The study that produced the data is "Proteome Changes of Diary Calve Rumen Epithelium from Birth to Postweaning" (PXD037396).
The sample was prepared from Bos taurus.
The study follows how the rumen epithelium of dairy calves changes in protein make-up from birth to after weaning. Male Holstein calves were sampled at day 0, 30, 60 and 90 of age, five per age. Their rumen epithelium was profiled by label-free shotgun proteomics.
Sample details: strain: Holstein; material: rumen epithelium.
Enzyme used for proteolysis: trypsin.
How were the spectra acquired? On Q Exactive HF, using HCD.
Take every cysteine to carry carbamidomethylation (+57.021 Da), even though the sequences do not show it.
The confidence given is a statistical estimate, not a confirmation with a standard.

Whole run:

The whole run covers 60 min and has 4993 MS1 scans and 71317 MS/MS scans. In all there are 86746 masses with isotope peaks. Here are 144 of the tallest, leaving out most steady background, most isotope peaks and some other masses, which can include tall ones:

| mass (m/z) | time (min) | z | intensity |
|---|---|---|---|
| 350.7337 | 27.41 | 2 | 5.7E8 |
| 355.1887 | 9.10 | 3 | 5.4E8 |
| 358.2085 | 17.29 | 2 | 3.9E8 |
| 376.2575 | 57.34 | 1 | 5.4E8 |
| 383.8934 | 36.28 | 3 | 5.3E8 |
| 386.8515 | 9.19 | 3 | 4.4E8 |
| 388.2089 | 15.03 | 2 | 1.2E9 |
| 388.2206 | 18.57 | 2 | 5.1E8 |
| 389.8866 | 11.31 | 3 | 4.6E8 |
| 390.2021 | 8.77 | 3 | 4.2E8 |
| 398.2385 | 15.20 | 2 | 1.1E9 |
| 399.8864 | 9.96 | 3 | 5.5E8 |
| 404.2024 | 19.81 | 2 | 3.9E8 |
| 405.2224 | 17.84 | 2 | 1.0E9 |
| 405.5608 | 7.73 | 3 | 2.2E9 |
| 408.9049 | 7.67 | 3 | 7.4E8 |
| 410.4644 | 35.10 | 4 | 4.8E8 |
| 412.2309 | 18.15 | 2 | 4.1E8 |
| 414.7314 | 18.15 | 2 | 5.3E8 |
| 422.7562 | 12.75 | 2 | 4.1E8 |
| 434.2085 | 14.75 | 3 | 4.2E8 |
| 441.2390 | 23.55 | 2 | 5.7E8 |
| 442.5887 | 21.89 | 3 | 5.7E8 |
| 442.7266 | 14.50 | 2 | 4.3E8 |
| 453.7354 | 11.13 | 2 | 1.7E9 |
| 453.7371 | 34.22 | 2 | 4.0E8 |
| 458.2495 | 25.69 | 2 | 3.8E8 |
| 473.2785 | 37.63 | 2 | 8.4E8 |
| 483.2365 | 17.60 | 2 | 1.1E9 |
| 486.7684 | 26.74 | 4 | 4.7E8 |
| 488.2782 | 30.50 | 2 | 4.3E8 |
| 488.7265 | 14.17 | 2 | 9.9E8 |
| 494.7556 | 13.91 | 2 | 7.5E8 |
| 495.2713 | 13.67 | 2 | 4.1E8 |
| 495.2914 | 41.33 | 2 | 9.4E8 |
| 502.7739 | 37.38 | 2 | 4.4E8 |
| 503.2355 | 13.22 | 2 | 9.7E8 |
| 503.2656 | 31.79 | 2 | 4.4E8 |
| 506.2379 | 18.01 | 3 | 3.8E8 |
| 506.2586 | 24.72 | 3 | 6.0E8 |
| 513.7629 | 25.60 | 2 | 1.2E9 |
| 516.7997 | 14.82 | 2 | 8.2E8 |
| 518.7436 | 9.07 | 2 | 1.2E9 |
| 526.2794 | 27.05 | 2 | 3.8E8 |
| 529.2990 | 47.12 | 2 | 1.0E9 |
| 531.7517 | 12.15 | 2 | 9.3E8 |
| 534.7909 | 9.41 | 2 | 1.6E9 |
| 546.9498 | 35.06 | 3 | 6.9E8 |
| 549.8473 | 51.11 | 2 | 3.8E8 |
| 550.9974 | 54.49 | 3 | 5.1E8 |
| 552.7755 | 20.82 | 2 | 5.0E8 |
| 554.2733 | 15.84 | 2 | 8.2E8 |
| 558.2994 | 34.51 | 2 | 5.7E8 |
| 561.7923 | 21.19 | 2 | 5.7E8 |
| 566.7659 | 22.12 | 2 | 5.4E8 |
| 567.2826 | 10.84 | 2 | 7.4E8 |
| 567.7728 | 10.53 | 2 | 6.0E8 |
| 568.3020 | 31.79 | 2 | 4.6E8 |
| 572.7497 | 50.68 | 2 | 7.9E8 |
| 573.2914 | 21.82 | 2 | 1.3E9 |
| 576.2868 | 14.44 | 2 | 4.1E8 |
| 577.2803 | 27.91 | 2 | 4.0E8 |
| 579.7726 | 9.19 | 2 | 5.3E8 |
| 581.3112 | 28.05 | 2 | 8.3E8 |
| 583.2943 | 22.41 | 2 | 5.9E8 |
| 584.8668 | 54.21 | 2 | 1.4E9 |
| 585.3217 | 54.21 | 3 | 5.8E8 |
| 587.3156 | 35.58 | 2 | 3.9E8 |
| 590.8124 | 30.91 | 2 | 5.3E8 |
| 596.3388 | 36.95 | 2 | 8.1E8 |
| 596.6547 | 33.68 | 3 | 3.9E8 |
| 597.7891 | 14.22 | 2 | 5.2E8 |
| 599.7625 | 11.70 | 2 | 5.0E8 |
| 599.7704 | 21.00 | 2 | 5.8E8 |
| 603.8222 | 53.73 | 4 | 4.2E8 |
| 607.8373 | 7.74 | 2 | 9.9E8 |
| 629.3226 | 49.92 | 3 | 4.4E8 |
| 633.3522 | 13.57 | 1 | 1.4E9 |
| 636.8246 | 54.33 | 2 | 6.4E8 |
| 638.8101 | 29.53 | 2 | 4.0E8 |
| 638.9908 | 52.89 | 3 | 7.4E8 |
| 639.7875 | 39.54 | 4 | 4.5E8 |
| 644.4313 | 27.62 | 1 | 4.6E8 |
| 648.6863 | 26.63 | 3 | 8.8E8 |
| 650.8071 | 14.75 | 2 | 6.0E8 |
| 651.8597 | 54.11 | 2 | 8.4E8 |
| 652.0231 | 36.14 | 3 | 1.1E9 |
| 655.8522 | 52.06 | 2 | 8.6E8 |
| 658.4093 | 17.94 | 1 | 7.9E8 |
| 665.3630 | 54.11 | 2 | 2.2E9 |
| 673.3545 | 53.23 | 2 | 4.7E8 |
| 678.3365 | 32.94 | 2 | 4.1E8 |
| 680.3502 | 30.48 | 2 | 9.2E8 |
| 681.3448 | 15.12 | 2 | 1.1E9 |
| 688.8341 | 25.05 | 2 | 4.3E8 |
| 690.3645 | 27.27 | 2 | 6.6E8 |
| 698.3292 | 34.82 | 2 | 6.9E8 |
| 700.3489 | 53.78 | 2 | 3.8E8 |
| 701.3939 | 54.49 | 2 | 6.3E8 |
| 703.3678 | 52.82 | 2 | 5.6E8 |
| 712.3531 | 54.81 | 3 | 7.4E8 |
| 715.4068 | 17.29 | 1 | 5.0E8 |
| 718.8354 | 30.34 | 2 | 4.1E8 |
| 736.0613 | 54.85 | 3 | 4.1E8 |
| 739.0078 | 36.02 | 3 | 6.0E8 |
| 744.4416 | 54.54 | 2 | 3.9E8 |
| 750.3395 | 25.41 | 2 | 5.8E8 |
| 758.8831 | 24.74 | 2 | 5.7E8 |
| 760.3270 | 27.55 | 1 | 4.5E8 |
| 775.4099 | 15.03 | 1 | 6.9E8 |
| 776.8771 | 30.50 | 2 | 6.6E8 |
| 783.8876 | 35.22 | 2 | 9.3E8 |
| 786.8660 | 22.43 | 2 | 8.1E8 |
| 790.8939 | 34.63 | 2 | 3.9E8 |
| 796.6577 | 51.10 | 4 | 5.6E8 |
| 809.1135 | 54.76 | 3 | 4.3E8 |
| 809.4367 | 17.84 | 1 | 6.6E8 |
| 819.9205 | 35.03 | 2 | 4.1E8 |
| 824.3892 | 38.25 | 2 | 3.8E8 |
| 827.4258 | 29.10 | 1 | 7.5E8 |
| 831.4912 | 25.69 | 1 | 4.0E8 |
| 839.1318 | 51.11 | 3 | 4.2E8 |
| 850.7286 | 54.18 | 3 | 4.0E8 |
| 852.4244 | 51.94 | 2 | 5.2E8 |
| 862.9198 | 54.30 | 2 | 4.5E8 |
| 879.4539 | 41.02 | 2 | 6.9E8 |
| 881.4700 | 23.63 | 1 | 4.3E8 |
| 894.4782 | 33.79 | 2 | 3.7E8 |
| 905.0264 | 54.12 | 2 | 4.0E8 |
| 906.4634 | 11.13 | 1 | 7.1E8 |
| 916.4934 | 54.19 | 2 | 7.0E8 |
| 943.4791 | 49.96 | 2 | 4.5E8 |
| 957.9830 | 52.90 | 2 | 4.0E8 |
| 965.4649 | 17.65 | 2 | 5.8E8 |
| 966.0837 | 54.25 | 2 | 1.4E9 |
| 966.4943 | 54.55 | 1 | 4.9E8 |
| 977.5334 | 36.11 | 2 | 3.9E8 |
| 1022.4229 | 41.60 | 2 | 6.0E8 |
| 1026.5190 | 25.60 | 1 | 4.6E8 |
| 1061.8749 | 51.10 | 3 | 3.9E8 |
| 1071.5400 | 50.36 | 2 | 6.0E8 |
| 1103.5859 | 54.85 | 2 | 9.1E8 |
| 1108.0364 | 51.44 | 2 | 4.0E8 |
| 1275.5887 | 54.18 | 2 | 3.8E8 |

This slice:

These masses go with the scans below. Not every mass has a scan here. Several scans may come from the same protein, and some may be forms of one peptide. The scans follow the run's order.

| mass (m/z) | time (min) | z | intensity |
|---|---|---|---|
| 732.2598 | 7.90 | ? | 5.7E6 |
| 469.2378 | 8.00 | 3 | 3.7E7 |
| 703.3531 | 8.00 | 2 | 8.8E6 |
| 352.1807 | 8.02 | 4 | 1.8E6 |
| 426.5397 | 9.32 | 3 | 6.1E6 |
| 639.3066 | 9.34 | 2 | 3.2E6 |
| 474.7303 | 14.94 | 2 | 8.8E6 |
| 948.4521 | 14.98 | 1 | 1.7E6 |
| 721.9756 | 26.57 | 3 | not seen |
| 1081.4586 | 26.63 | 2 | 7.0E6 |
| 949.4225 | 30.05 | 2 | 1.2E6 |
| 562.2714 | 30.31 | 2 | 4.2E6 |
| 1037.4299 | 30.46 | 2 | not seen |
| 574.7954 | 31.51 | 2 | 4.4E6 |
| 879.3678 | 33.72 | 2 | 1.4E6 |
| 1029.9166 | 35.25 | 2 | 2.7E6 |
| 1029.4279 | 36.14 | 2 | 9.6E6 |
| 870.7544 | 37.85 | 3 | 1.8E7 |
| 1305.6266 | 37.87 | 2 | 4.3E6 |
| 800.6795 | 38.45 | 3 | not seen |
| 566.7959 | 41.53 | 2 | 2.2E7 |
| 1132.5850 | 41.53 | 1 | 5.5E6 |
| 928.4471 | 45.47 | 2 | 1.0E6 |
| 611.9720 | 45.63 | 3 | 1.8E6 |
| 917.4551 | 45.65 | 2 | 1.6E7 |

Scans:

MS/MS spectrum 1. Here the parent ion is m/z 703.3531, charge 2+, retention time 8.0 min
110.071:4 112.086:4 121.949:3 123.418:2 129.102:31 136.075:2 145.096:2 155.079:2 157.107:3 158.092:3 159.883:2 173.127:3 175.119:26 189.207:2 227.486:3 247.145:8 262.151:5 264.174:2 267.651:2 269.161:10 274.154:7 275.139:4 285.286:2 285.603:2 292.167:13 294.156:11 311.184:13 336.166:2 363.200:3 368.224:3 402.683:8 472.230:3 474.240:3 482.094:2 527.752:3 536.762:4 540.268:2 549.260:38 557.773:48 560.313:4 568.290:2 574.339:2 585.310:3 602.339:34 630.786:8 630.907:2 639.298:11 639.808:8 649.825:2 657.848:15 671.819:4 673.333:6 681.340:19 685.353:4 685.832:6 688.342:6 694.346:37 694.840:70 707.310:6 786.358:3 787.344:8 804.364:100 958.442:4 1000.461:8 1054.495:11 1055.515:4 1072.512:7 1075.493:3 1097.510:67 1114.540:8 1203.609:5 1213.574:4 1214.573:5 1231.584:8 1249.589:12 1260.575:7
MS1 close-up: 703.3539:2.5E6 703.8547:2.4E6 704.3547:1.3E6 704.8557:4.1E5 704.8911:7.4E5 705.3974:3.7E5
Fragment assignments: 175.12 (y1); 262.15 (y2); 363.20 (y3); 707.31 (y6); 804.36 (y7); 402.68 (y7 2+); 1114.54 (y10); 557.77 (y10 2+); 639.30 (y11 2+); 292.17 (b2); 602.34 (b5); 1231.58 (b11); 157.11 (y1-H2O); 158.09 (y1-NH3); 786.36 (y7-H2O); 787.34 (y7-NH3); 1000.46 (y9-NH3); 1097.51 (y10-NH3); 549.26 (y10-NH3 2+); 1260.58 (y11-NH3); 630.79 (y11-NH3 2+); 274.15 (b2-H2O); 275.14 (b2-NH3); 585.31 (b5-NH3); 1213.57 (b11-H2O); 1214.57 (b11-NH3); 264.17 (a2); 694.35 (precursor-H2O 2+); 694.84 (precursor-NH3 2+); 155.08 (internal PG); 311.18 (internal PGR); 112.09 (imm(R-NH3)); 136.08 (imm(Y))
Potential peptides: {"KYPGRPPSCTSR": 0.99}
From: Plakophilin-1 (PKP1, Q28161)

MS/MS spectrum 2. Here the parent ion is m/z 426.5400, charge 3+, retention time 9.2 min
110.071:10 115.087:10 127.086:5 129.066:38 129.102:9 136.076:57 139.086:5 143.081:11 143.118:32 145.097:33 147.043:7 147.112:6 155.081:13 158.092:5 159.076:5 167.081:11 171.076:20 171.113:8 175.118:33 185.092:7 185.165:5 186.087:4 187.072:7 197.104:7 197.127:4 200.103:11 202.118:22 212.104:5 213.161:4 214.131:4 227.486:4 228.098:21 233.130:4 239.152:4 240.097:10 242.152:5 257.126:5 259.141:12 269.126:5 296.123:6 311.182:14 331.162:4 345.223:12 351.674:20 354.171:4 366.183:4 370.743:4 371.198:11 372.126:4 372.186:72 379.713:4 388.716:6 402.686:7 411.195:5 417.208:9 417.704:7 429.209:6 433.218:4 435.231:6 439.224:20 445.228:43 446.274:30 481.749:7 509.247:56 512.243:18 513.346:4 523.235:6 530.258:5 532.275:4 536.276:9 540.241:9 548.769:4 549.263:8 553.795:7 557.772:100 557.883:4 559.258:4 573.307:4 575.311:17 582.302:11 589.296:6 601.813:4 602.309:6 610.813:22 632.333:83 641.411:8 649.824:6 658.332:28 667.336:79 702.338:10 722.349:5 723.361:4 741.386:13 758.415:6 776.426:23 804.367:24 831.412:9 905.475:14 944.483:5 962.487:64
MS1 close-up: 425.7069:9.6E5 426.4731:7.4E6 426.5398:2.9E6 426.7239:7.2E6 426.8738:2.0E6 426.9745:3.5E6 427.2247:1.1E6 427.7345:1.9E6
Compared with scan 1, this peptide measures about 128.09 Da lighter. Recurring here: scan 1's y1, y7, y7 2+ and y10 2+.
Fragment assignments: 175.12 (y1); 804.37 (y7); 402.69 (y7 2+); 509.25 (y9 2+); 557.77 (y10 2+); 372.19 (y10 3+); 158.09 (y1-NH3); 548.77 (y10-H2O 2+); 549.26 (y10-NH3 2+); 233.13 (a2); 311.18 (internal PGR); 136.08 (imm(Y))
Potential peptides: {"YPGRPPSCTSR": 0.98}
From: Plakophilin-1 (PKP1, Q28161)

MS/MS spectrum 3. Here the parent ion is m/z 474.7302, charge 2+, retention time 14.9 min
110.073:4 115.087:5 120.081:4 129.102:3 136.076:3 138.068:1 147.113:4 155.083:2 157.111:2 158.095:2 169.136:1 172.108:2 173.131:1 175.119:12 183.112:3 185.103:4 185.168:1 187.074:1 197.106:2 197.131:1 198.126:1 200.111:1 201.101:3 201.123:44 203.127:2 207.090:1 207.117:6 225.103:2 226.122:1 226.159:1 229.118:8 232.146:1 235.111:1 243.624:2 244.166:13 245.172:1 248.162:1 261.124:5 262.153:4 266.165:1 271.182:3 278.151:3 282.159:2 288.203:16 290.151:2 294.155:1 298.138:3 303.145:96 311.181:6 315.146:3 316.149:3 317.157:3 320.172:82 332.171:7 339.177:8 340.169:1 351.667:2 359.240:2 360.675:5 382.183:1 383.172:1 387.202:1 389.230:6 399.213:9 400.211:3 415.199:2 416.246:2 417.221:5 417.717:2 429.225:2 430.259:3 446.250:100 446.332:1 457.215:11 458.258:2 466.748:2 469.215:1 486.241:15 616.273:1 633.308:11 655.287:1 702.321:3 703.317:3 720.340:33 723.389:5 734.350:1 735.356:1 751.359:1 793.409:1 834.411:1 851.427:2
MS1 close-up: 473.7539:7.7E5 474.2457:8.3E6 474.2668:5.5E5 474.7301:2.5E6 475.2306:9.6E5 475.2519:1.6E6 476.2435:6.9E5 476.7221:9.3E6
Fragment assignments: 175.12 (y1); 262.15 (y2); 399.21 (y3); 486.24 (y4); 243.62 (y4 2+); 633.31 (y5); 317.16 (y5 2+); 720.34 (y6); 360.68 (y6 2+); 417.22 (y7 2+); 229.12 (b2); 316.15 (b3); 158.10 (y1-NH3); 382.18 (y3-NH3); 469.22 (y4-NH3); 235.11 (y4-NH3 2+); 616.27 (y5-NH3); 702.32 (y6-H2O); 703.32 (y6-NH3); 351.67 (y6-H2O 2+); 298.14 (b3-H2O); 201.12 (a2); 110.07 (imm(H)); 120.08 (imm(F))
Potential peptides: {"DLSFSHSR": 0.99}
From: Plakophilin-1 (PKP1, Q28161)

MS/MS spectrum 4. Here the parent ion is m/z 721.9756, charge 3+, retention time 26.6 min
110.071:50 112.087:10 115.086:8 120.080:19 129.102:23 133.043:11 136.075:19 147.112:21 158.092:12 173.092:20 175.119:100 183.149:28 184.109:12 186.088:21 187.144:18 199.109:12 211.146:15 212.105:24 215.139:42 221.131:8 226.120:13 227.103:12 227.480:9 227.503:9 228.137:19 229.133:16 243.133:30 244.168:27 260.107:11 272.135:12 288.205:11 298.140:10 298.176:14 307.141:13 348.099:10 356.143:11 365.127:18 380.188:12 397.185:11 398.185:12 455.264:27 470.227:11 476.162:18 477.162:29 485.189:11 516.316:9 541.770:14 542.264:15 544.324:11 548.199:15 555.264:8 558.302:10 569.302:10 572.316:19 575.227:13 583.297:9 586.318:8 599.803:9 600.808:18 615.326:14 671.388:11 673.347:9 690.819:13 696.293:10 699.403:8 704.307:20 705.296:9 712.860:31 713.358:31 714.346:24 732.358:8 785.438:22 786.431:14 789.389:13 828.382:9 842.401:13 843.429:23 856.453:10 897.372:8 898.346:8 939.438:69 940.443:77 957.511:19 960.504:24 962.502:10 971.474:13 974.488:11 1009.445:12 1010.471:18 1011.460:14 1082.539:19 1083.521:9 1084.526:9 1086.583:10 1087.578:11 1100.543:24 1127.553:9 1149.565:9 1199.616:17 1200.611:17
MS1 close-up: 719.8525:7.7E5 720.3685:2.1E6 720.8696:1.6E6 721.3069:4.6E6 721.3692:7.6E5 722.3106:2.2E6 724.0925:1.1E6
Fragment assignments: 147.11 (y1); 244.17 (y2); 455.26 (y4); 228.14 (y4 2+); 713.36 (y6); 842.40 (y7); 939.44 (y8); 470.23 (y8 2+); 1149.57 (y10); 575.23 (b5); 129.10 (y1-H2O); 704.31 (y12-NH3 2+); 133.04 (imm(C(cam))); 136.08 (imm(Y)); 940.44 (y8 M+1)
Potential peptides: {"MTNNNYDCPLPEEEPNPK with an M+2 precursor": 0.75, "another sequence or form": 0.25}
From: Plakophilin-1 (PKP1, Q28161), if the peptide is right

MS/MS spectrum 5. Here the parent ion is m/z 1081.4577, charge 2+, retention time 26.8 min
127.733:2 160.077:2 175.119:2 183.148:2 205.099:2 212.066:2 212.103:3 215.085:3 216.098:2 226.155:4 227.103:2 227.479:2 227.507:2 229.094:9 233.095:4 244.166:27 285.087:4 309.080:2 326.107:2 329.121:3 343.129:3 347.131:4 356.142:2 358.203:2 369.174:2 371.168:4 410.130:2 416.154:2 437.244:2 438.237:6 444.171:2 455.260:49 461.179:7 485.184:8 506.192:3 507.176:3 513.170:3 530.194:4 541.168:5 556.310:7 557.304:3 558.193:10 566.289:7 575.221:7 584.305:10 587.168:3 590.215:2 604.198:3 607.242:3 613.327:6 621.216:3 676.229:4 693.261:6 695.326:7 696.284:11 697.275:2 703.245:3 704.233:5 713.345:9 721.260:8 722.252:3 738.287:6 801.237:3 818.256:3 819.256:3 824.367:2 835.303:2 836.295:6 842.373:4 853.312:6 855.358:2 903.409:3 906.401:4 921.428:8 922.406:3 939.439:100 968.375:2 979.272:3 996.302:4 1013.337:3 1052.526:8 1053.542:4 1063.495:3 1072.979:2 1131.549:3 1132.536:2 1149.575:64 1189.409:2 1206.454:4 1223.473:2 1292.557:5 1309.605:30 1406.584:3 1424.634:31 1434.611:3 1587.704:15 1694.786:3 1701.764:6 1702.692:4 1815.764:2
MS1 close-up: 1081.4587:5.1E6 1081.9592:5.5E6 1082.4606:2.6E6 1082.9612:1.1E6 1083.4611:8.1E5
Fragment assignments: 244.17 (y2); 358.20 (y3); 455.26 (y4); 584.31 (y5); 713.35 (y6); 939.44 (y8); 1052.53 (y9); 1149.58 (y10); 1309.61 (y11); 1424.63 (y12); 1587.70 (y13); 1701.76 (y14); 1815.76 (y15); 233.10 (b2); 461.18 (b4); 575.22 (b5); 738.29 (b6); 853.31 (b7); 1013.34 (b8); 1223.47 (b10); 226.16 (y2-H2O); 438.24 (y4-NH3); 566.29 (y5-H2O); 695.33 (y6-H2O); 824.37 (y7-H2O); 921.43 (y8-H2O); 922.41 (y8-NH3); 1131.55 (y10-H2O); 1132.54 (y10-NH3); 215.09 (b2-H2O); 558.19 (b5-NH3); 721.26 (b6-NH3); 835.30 (b7-H2O); 836.30 (b7-NH3); 996.30 (b8-NH3); 1206.45 (b10-NH3); 205.10 (a2); 212.10 (internal PN); 216.10 (internal TN); 227.10 (internal PE); 229.09 (internal NN); 356.14 (internal PEE); 485.18 (internal PEEE); 696.28 (internal PEEEPN)
Potential peptides: {"MTNNNYDCPLPEEEPNPK": 0.99}
From: Plakophilin-1 (PKP1, Q28161)

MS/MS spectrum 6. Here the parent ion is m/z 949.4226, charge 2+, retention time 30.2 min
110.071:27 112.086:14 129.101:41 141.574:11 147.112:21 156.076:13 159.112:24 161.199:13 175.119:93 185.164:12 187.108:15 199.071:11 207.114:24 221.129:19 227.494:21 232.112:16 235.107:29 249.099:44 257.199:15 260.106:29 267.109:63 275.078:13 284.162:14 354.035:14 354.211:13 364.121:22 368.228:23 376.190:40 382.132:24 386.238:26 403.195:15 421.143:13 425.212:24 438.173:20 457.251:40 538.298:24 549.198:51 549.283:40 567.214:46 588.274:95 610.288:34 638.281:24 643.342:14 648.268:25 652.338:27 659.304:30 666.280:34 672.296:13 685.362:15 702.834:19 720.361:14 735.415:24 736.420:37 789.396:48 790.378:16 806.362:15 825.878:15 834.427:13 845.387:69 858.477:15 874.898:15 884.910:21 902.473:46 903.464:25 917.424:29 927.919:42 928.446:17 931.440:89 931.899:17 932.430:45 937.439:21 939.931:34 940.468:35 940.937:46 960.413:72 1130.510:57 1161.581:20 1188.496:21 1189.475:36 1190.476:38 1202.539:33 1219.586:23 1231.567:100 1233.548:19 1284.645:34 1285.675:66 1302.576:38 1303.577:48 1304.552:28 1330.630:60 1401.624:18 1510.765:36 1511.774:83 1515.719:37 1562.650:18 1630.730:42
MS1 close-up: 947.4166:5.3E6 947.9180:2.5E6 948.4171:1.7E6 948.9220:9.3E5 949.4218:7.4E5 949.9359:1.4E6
Fragment assignments: 175.12 (y1); 425.21 (y3); 538.30 (y4); 652.34 (y5); 789.40 (y6); 902.47 (y7); 1161.58 (y9); 187.11 (b2); 159.11 (a2); 917.42 (precursor-CH4SO 2+); 110.07 (imm(H)); 112.09 (imm(R-NH3))
Potential peptides: {"SVENCM(+15.99)CVLHNLSYR": 0.90}
From: Plakophilin-1 (PKP1, Q28161)

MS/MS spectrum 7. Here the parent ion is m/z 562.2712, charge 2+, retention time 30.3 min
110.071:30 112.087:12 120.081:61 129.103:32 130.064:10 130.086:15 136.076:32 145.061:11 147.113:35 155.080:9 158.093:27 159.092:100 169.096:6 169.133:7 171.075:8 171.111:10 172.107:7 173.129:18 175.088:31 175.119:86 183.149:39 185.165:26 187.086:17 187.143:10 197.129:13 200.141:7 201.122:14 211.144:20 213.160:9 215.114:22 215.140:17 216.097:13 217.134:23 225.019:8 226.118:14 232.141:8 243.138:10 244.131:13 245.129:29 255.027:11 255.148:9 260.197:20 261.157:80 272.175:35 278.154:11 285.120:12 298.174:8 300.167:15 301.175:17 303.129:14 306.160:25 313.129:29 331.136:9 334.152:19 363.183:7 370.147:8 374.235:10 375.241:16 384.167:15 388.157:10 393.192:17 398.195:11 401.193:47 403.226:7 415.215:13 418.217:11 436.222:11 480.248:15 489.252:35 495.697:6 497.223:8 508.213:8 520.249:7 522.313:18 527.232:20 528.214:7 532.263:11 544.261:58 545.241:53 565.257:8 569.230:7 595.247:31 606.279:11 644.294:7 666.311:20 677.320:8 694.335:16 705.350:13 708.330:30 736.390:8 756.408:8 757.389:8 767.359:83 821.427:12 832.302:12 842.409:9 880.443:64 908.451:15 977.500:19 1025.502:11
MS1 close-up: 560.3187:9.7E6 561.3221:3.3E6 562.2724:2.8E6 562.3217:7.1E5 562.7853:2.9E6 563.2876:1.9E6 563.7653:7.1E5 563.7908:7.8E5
Fragment assignments: 175.12 (y1); 393.19 (y3); 508.21 (y4); 595.25 (y5); 708.33 (y6); 821.43 (y7); 908.45 (y8); 145.06 (b2); 216.10 (b3); 303.13 (b4); 158.09 (y1-NH3); 245.13 (y2-NH3); 285.12 (b4-H2O); 112.09 (imm(R-NH3))
Potential peptides: {"SGASLLSN(+0.98)MSR": 0.99}
From: Plakophilin-1 (PKP1, Q28161)

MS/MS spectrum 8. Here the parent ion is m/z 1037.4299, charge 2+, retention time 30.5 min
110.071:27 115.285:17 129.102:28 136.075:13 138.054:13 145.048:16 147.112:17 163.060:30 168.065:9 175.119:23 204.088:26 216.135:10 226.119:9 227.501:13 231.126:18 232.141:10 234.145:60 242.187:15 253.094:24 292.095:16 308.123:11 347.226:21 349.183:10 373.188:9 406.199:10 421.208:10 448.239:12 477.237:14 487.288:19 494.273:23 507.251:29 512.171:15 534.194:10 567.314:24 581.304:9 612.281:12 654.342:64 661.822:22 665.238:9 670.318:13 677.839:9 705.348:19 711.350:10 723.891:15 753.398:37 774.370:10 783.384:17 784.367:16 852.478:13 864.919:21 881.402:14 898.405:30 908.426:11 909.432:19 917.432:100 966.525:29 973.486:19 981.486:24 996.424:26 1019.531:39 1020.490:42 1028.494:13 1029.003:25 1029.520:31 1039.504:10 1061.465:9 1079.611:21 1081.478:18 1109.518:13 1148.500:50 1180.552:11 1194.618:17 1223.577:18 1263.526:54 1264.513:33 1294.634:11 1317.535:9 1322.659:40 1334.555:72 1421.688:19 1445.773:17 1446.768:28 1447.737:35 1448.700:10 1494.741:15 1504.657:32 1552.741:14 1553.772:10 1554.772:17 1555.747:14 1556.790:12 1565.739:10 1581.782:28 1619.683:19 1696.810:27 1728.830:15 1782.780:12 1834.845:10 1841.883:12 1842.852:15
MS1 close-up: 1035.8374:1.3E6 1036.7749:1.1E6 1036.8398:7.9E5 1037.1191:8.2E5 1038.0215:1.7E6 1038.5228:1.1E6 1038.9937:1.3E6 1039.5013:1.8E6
Fragment assignments: 175.12 (y1); 349.18 (y3); 507.25 (y5); 670.32 (y6); 784.37 (y7); 898.41 (y8); 1061.47 (y9); 1148.50 (y10); 1263.53 (y11); 1334.56 (y12); 1504.66 (y14); 1619.68 (y15); 1782.78 (y16); 292.10 (b3); 1317.54 (y12-NH3); 136.08 (imm(Y))
Potential peptides: {"GSM(+15.99)YDGLADSYNNYGTSSR": 0.99}
From: Plakophilin-1 (PKP1, Q28161)

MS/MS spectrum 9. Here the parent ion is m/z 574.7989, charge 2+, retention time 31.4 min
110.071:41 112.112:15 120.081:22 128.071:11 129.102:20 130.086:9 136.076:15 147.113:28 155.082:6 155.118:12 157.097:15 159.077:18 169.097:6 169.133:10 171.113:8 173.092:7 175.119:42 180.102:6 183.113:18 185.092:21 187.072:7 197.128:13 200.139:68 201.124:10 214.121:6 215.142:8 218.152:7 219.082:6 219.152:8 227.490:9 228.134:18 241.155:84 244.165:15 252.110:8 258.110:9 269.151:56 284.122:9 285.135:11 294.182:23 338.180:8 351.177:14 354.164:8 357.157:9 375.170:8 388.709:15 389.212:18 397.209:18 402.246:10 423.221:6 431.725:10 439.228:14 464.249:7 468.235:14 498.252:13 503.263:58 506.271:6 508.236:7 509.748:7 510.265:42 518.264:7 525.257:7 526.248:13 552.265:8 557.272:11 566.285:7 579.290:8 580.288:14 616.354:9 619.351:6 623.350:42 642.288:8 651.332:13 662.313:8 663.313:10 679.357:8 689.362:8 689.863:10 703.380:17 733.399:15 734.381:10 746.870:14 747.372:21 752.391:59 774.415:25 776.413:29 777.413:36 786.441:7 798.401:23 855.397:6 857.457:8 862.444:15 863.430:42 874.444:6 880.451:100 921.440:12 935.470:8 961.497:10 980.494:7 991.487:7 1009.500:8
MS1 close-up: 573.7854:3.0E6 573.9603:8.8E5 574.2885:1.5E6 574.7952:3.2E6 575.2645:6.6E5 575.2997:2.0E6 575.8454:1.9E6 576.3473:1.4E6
Fragment assignments: 147.11 (y1); 218.15 (y2); 503.26 (y5); 616.35 (y6); 703.38 (y7); 774.42 (y8); 921.44 (y9); 228.13 (b2); 375.17 (b3); 129.10 (y1-H2O); 130.09 (y1-NH3); 201.12 (y2-NH3); 857.46 (y9-CH4SO); 357.16 (b3-H2O); 200.14 (a2); 566.29 (precursor-NH3 2+)
Potential peptides: {"NLM(+15.99)ASLPGMAK": 0.90}
From: Plakophilin-1 (PKP1, Q28161)

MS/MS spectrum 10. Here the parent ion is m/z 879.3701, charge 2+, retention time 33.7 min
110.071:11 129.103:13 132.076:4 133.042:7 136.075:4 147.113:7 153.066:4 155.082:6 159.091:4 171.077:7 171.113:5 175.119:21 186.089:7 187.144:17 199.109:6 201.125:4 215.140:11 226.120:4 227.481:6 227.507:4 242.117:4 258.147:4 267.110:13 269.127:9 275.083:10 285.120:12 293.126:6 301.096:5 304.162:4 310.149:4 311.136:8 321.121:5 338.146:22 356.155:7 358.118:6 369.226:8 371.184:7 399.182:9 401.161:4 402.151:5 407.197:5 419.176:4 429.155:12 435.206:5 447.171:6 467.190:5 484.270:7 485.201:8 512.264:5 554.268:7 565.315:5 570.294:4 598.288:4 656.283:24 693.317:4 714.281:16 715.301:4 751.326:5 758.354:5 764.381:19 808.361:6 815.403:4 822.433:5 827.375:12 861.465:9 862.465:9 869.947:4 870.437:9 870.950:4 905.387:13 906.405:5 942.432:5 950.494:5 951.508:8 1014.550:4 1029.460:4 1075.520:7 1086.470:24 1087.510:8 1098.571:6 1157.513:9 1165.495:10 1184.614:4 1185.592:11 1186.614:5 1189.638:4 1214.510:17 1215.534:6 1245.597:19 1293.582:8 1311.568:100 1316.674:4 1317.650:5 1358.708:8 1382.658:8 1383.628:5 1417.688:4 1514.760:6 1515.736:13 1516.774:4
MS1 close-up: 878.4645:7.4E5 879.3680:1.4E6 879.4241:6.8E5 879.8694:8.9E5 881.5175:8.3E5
Fragment assignments: 147.11 (y1); 407.20 (y3); 554.27 (y4); 714.28 (y5); 827.38 (y6); 1086.47 (y9); 1157.51 (y10); 1214.51 (y11); 1311.57 (y12); 656.28 (y12 2+); 275.08 (b3); 447.17 (b5); 129.10 (y1-H2O); 258.15 (y2-H2O); 1293.58 (y12-H2O); 358.12 (b4-H2O); 429.16 (b5-H2O); 186.09 (internal GAG); 226.12 (internal APG); 485.20 (internal PGAGSD); 133.04 (imm(C(cam)))
Potential peptides: {"GGCTAPGAGSDICFMQ(+0.98)K": 0.98}
From: a variant or close relative of Plakophilin-1 (PKP1, Q28161)

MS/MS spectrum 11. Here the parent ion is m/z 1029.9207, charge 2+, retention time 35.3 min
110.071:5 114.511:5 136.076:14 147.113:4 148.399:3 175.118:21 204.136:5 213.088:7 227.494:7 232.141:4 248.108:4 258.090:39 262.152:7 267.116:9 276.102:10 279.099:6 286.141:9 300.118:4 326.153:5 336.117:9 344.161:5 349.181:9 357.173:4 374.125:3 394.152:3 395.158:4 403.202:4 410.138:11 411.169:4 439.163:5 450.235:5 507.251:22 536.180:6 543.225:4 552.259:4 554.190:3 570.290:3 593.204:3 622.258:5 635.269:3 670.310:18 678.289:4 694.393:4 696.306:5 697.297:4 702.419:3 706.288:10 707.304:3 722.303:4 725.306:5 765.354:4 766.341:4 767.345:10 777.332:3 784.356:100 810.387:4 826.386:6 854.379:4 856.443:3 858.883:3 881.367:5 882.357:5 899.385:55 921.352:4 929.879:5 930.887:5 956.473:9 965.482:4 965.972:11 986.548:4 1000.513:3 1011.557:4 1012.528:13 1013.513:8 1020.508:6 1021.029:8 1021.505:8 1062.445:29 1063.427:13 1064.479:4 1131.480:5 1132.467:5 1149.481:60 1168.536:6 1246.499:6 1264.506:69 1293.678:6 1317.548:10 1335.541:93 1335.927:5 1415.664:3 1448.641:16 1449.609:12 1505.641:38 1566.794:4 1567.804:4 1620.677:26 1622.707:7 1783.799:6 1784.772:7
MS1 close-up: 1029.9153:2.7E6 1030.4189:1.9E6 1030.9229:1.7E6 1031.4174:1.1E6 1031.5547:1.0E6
Against scan 8, the neutral mass is about 15.02 Da lighter. Recurring here: that scan's y1, y3, y5, y6 and y7.
Fragment assignments: 175.12 (y1); 262.15 (y2); 349.18 (y3); 450.24 (y4); 507.25 (y5); 670.31 (y6); 784.36 (y7); 899.39 (y8); 1062.45 (y9); 1149.48 (y10); 1264.51 (y11); 1335.54 (y12); 1448.64 (y13); 1505.64 (y14); 1620.68 (y15); 276.10 (b3); 439.16 (b4); 554.19 (b5); 766.34 (y7-H2O); 881.37 (y8-H2O); 882.36 (y8-NH3); 1131.48 (y10-H2O); 1246.50 (y11-H2O); 258.09 (b3-H2O); 536.18 (b5-H2O); 593.20 (b6-H2O); 706.29 (b7-H2O); 248.11 (a3); 411.17 (a4); 279.10 (internal YD); 286.14 (internal DGL); 336.12 (internal YDG); 357.17 (internal DGLA); 410.14 (internal MYD); 136.08 (imm(Y))
Potential peptides: {"GSMYDGLADSYN(+0.98)NYGTSSR": 0.99}
From: Plakophilin-1 (PKP1, Q28161)

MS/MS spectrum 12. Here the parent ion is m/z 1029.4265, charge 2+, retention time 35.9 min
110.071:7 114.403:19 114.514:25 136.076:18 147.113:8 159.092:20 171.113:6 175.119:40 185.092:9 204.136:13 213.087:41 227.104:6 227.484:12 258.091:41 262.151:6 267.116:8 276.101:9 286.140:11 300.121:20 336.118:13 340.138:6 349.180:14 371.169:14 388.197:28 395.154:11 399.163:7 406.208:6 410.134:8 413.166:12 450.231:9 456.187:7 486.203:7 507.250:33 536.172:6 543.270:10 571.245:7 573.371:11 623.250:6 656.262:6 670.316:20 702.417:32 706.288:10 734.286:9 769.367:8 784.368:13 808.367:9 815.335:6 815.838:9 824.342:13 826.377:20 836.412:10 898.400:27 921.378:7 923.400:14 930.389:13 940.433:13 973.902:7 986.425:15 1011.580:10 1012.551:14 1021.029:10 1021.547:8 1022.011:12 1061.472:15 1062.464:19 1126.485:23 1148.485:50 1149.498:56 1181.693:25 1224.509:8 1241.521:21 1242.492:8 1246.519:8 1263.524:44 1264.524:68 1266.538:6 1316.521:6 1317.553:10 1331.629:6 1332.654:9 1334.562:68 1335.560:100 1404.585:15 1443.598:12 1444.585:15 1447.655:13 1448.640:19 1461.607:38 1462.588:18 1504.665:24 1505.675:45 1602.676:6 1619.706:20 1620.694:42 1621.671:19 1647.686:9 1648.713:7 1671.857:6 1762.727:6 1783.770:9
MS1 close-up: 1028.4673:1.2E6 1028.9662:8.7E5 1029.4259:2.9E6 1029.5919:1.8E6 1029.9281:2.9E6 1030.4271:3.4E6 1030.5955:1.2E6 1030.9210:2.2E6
Relative to scan 11, the neutral mass is about 0.99 Da lighter. Recurring here: scan 11's b3, y1, y2, y3, y4, y5, y6 and y7. Shifted by that mass: that scan's y8 to 898.40, y9 to 1061.47, y10 to 1148.49, y11 to 1263.52, y12 to 1334.56.
Fragment assignments: 175.12 (y1); 262.15 (y2); 349.18 (y3); 450.23 (y4); 507.25 (y5); 670.32 (y6); 784.37 (y7); 898.40 (y8); 1061.47 (y9); 1148.49 (y10); 1263.52 (y11); 1334.56 (y12); 1447.66 (y13); 1504.67 (y14); 1619.71 (y15); 276.10 (b3); 1602.68 (y15-NH3); 258.09 (b3-H2O); 706.29 (b7-H2O); 286.14 (internal DGL); 336.12 (internal YDG); 136.08 (imm(Y)); 1149.50 (y10 M+1); 1264.52 (y11 M+1); 1335.56 (y12 M+1)
Potential peptides: {"GSMYDGLADSYNNYGTSSR": 0.99}
From: Plakophilin-1 (PKP1, Q28161)

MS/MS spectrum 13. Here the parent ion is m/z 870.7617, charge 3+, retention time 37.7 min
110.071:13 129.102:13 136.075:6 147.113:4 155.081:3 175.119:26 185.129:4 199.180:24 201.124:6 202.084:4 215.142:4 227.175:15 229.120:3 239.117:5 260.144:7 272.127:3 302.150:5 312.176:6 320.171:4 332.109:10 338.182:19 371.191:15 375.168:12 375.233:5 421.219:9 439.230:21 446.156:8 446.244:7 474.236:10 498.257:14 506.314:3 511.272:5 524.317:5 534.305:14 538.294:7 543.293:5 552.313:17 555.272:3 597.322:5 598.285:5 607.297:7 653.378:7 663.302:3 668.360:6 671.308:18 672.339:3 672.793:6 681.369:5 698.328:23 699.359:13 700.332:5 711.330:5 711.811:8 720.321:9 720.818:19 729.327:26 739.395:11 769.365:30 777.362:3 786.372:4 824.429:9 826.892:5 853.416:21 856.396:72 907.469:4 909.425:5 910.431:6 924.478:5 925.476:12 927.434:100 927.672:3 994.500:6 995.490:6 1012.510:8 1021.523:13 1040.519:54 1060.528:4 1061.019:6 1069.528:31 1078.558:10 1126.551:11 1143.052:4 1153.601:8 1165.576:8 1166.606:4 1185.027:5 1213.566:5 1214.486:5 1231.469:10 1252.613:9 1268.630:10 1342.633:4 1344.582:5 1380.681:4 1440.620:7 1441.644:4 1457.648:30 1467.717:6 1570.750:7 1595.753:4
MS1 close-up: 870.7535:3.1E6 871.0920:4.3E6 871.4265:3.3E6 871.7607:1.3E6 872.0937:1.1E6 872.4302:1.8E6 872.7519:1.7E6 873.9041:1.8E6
Fragment assignments: 175.12 (y1); 375.23 (y3); 538.29 (y4); 698.33 (y5); 769.37 (y6); 856.40 (y7); 927.43 (y8); 1040.52 (y9); 1153.60 (y10); 1268.63 (y11); 227.18 (b2); 552.31 (b5); 824.43 (b8); 925.48 (b9); 1012.51 (b10); 1126.55 (b11); 607.30 (b12 2+); 1342.63 (b13); 1457.65 (b14); 729.33 (b14 2+); 909.43 (y8-H2O); 534.31 (b5-H2O); 907.47 (b9-H2O); 994.50 (b10-H2O); 598.29 (b12-H2O 2+); 663.30 (b13-NH3 2+); 1440.62 (b14-NH3); 720.32 (b14-H2O 2+); 720.82 (b14-NH3 2+); 777.36 (b15-NH3 2+); 199.18 (a2); 524.32 (a5); 185.13 (internal LA); 201.12 (internal TV); 202.08 (internal SN); 229.12 (internal DI); 332.11 (internal SED); 439.23 (internal LTSH); 110.07 (imm(H)); 136.08 (imm(Y))
Potential peptides: {"LLTSHTGNTSNSEDILASACYTVR": 0.90}
From: Plakophilin-1 (PKP1, Q28161)
Further peaks fit a co-eluting peptide: MKDVPGFLQQSQSSGPGQAAVWHR, 3+, precursor 871.10. Ions: 260.14 (b2); 312.18 (y2); 375.17 (b3); 474.24 (b4); 498.26 (y3); 597.32 (y4); 668.36 (y5); 739.40 (y6); 924.48 (y8); 1078.56 (y10); 1252.61 (y12); 1380.68 (y13)

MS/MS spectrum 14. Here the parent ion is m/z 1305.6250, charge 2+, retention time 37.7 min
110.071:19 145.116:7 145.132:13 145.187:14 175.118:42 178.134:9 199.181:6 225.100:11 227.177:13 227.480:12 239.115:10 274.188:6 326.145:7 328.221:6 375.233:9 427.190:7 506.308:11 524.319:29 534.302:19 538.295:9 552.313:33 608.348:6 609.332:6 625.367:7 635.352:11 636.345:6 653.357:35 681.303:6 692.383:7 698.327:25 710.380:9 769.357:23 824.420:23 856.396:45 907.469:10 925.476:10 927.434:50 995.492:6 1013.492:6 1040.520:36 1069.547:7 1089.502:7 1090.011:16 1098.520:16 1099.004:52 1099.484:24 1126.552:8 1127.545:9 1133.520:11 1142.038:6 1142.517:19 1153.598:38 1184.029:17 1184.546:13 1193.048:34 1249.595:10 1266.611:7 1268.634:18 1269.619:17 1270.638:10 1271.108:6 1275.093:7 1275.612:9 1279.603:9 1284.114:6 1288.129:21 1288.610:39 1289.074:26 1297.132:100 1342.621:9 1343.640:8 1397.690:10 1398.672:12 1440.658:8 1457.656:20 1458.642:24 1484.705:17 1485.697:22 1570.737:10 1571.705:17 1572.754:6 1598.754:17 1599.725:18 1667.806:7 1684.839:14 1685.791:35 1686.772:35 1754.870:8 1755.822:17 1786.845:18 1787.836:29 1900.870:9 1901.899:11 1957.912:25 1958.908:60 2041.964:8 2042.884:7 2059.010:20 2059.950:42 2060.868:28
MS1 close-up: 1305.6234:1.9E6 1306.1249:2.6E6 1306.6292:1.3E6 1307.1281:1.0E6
Same neutral mass as scan 13, in a different charge state and at about the same time. Shared peaks include that scan's y4, y5, y6, y7, y8, y9, y10 and y11.
Fragment assignments: 175.12 (y1); 274.19 (y2); 375.23 (y3); 538.30 (y4); 698.33 (y5); 769.36 (y6); 856.40 (y7); 927.43 (y8); 1040.52 (y9); 1153.60 (y10); 1268.63 (y11); 1397.69 (y12); 1484.71 (y13); 1598.75 (y14); 1685.79 (y15); 1786.85 (y16); 1900.87 (y17); 1957.91 (y18); 1098.52 (y20 2+); 1142.04 (y21 2+); 227.18 (b2); 328.22 (b3); 552.31 (b5); 653.36 (b6); 710.38 (b7); 824.42 (b8); 925.48 (b9); 1126.55 (b11); 1342.62 (b13); 1457.66 (b14); 1570.74 (b15); 1754.87 (b17); 681.30 (y5-NH3); 1089.50 (y20-H2O 2+); 1090.01 (y20-NH3 2+); 1133.52 (y21-NH3 2+); 1184.03 (y22-NH3 2+); 534.30 (b5-H2O); 635.35 (b6-H2O); 692.38 (b7-H2O); 907.47 (b9-H2O); 995.49 (b10-NH3); 199.18 (a2); 524.32 (a5); 625.37 (a6); 1297.13 (precursor-NH3 2+); 225.10 (internal SH); 239.12 (internal HT); 326.15 (internal TSH); 427.19 (internal TSHT); 110.07 (imm(H)); 1485.70 (y13 M+1); 1787.84 (y16 M+1)
Potential peptides: {"LLTSHTGNTSNSEDILASACYTVR": 0.99}
From: Plakophilin-1 (PKP1, Q28161)

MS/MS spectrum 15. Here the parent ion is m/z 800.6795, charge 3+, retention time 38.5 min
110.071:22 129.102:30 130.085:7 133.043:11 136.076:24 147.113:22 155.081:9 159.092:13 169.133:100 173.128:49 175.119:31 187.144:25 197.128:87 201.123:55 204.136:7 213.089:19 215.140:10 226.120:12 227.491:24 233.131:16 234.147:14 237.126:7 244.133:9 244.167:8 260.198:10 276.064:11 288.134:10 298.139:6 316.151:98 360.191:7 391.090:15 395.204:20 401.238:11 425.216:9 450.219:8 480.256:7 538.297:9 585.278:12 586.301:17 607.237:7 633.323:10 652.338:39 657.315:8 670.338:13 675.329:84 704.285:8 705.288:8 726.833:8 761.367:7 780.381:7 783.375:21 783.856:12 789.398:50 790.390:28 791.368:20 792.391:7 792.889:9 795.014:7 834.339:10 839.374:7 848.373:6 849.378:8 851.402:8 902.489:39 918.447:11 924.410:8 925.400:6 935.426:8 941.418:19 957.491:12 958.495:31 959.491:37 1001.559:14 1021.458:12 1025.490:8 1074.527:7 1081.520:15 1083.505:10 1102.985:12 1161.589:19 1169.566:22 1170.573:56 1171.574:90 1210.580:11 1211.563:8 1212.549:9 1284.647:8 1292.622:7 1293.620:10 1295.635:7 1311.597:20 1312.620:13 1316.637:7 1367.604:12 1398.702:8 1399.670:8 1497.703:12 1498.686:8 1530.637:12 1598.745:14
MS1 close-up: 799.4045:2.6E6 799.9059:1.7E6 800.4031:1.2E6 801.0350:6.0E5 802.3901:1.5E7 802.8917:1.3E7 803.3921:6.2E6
Relative to scan 6, the neutral mass is about 502.19 Da heavier. Recurring here: that scan's y1, y3, y4, y5, y6, y7 and y9.
Fragment assignments: 175.12 (y1); 425.22 (y3); 538.30 (y4); 652.34 (y5); 789.40 (y6); 395.20 (y6 2+); 902.49 (y7); 1001.56 (y8); 1161.59 (y9); 1292.62 (y10); 726.83 (y11 2+); 783.86 (y12 2+); 848.37 (y13 2+); 941.42 (y15 2+); 276.06 (b2); 391.09 (b3); 705.29 (b6); 834.34 (b7); 839.37 (y13-H2O 2+); 133.04 (a1); 795.01 (precursor-NH3 3+); 110.07 (imm(H)); 136.08 (imm(Y)); 1293.62 (y10 M+1)
Potential peptides: {"CDDKSVENCMCVLHNLSYR": 0.99}
From: Plakophilin-1 (PKP1, Q28161)
Further peaks fit a co-eluting peptide: TVDIPDPVEAGEEVK, 2+, precursor 799.40. Ions: 147.11 (y1); 201.12 (b2); 316.15 (b3); 761.37 (y7); 957.49 (y9); 1169.57 (y11)

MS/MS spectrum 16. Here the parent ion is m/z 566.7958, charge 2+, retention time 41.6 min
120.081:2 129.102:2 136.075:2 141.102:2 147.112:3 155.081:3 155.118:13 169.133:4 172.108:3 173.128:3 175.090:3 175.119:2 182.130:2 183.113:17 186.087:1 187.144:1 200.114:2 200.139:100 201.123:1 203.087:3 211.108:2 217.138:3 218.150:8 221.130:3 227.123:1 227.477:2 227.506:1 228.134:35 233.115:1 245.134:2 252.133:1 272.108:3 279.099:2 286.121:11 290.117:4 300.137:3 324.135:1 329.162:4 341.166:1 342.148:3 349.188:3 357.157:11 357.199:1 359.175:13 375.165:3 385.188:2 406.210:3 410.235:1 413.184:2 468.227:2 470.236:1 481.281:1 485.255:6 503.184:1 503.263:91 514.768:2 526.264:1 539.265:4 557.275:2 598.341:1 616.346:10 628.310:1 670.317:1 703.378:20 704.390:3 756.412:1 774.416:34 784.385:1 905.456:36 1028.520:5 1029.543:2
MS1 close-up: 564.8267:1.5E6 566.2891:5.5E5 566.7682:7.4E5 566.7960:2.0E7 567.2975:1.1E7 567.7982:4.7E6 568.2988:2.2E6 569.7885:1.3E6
Compared with scan 9, this peptide measures about 16.01 Da lighter. Recurring here: scan 9's b2, y1, y2, y5, y6, y7 and y8.
Fragment assignments: 147.11 (y1); 218.15 (y2); 349.19 (y3); 406.21 (y4); 503.26 (y5); 252.13 (y5 2+); 616.35 (y6); 703.38 (y7); 774.42 (y8); 905.46 (y9); 228.13 (b2); 359.18 (b3); 129.10 (y1-H2O); 201.12 (y2-NH3); 756.41 (y8-H2O); 211.11 (b2-NH3); 341.17 (b3-H2O); 342.15 (b3-NH3); 413.18 (b4-NH3); 200.14 (a2); 155.08 (internal PG); 272.11 (internal MAS-H2O); 286.12 (internal PGM); 290.12 (internal MAS); 357.16 (internal PGMA)
Potential peptides: {"NLMASLPGMAK": 0.99}
From: Plakophilin-1 (PKP1, Q28161)

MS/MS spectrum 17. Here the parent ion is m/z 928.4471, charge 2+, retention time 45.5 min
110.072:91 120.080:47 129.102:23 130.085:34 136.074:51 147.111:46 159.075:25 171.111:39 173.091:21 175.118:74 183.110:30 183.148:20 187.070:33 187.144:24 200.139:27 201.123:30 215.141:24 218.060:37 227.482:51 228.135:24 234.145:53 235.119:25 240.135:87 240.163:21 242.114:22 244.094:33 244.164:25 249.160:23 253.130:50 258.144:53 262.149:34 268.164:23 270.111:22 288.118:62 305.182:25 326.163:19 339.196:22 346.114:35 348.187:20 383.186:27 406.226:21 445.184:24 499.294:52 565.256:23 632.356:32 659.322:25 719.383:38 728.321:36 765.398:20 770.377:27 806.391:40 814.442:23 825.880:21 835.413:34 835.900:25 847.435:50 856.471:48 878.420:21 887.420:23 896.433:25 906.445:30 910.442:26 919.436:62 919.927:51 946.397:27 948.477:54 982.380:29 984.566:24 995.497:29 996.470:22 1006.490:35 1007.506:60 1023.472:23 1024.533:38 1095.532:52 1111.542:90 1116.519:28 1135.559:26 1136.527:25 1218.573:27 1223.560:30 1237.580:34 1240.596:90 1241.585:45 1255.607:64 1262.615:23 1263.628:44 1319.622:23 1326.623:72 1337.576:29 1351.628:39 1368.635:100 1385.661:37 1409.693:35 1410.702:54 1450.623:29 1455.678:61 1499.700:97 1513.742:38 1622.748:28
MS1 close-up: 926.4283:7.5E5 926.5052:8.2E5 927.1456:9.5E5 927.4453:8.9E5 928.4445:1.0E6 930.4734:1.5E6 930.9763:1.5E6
Fragment assignments: none
Potential peptides: unidentified

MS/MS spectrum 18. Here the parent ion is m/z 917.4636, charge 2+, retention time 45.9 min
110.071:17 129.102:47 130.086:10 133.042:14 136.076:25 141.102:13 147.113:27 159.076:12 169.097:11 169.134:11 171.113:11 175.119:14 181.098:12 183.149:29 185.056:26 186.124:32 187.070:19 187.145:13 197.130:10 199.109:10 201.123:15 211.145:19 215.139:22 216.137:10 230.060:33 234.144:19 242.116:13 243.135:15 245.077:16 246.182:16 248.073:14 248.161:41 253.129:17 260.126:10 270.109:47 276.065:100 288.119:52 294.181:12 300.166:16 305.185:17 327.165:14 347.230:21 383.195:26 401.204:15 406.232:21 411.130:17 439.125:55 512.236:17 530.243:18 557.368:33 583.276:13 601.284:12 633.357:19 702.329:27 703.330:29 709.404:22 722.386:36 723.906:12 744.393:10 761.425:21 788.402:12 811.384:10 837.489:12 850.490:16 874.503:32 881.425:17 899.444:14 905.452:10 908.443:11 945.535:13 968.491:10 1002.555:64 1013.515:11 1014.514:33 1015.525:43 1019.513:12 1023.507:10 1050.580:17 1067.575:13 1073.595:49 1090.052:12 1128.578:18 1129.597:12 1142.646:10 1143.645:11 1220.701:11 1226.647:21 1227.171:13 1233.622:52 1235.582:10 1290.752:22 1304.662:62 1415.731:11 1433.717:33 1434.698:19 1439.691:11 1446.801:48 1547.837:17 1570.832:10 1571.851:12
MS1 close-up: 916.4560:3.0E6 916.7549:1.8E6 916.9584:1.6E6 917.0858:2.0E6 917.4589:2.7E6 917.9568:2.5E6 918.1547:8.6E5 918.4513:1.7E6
Fragment assignments: 147.11 (y1); 234.14 (y2); 305.19 (y3); 406.23 (y4); 633.36 (y6); 761.43 (y7); 874.50 (y8); 945.54 (y9); 1002.56 (y10); 1073.60 (y11); 1233.62 (y12); 1304.66 (y13); 1433.72 (y14); 187.07 (b2); 288.12 (b3); 401.20 (b4); 530.24 (b5); 601.28 (b6); 129.10 (y1-H2O); 130.09 (y1-NH3); 216.14 (y2-H2O); 744.39 (y7-NH3); 270.11 (b3-H2O); 383.20 (b4-H2O); 512.24 (b5-H2O); 583.28 (b6-H2O); 159.08 (a2); 260.13 (a3); 908.44 (precursor-H2O 2+); 133.04 (imm(C(cam)))
Potential peptides: {"DATLEACAGALQNLTASK": 0.90}
From: Plakophilin-1 (PKP1, Q28161)

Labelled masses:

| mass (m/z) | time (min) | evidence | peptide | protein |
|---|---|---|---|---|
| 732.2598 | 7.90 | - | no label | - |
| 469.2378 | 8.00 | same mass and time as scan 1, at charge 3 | KYPGRPPSCTSR | PKP1 |
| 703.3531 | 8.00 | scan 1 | KYPGRPPSCTSR | PKP1 |
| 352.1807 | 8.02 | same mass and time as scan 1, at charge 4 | KYPGRPPSCTSR | PKP1 |
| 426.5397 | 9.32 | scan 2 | YPGRPPSCTSR | PKP1 |
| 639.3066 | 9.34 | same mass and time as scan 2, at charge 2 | YPGRPPSCTSR | PKP1 |
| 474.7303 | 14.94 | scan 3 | DLSFSHSR | PKP1 |
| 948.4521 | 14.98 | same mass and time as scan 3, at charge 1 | DLSFSHSR | PKP1 |
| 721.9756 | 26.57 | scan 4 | MTNNNYDCPLPEEEPNPK with an M+2 precursor (uncertain) | PKP1, if the peptide is right |
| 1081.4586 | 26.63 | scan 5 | MTNNNYDCPLPEEEPNPK | PKP1 |
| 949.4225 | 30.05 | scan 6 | SVENCM(+15.99)CVLHNLSYR | PKP1 |
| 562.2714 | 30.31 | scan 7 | SGASLLSN(+0.98)MSR | PKP1 |
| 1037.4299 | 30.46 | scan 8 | GSM(+15.99)YDGLADSYNNYGTSSR | PKP1 |
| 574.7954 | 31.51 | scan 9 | NLM(+15.99)ASLPGMAK | PKP1 |
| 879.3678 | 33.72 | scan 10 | GGCTAPGAGSDICFMQ(+0.98)K | a variant or close relative of PKP1 |
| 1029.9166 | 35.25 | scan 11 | GSMYDGLADSYN(+0.98)NYGTSSR | PKP1 |
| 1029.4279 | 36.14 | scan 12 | GSMYDGLADSYNNYGTSSR | PKP1 |
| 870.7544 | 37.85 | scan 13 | LLTSHTGNTSNSEDILASACYTVR | PKP1 |
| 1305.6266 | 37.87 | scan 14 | LLTSHTGNTSNSEDILASACYTVR | PKP1 |
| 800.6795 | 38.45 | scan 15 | CDDKSVENCMCVLHNLSYR | PKP1 |
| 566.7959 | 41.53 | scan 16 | NLMASLPGMAK | PKP1 |
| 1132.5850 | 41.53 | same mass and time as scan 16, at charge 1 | NLMASLPGMAK | PKP1 |
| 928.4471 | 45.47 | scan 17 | no label | - |
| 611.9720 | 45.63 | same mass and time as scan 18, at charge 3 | DATLEACAGALQNLTASK | PKP1 |
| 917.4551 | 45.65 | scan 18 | DATLEACAGALQNLTASK | PKP1 |

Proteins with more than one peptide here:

- Scans 1, 2, 3, 5, 6, 7, 8, 9, 10, 11, 12, 13, 14, 15, 16 and 18: 12 peptides of Plakophilin-1 (PKP1, Q28161) or of its close relatives. Scan 4 may belong here too.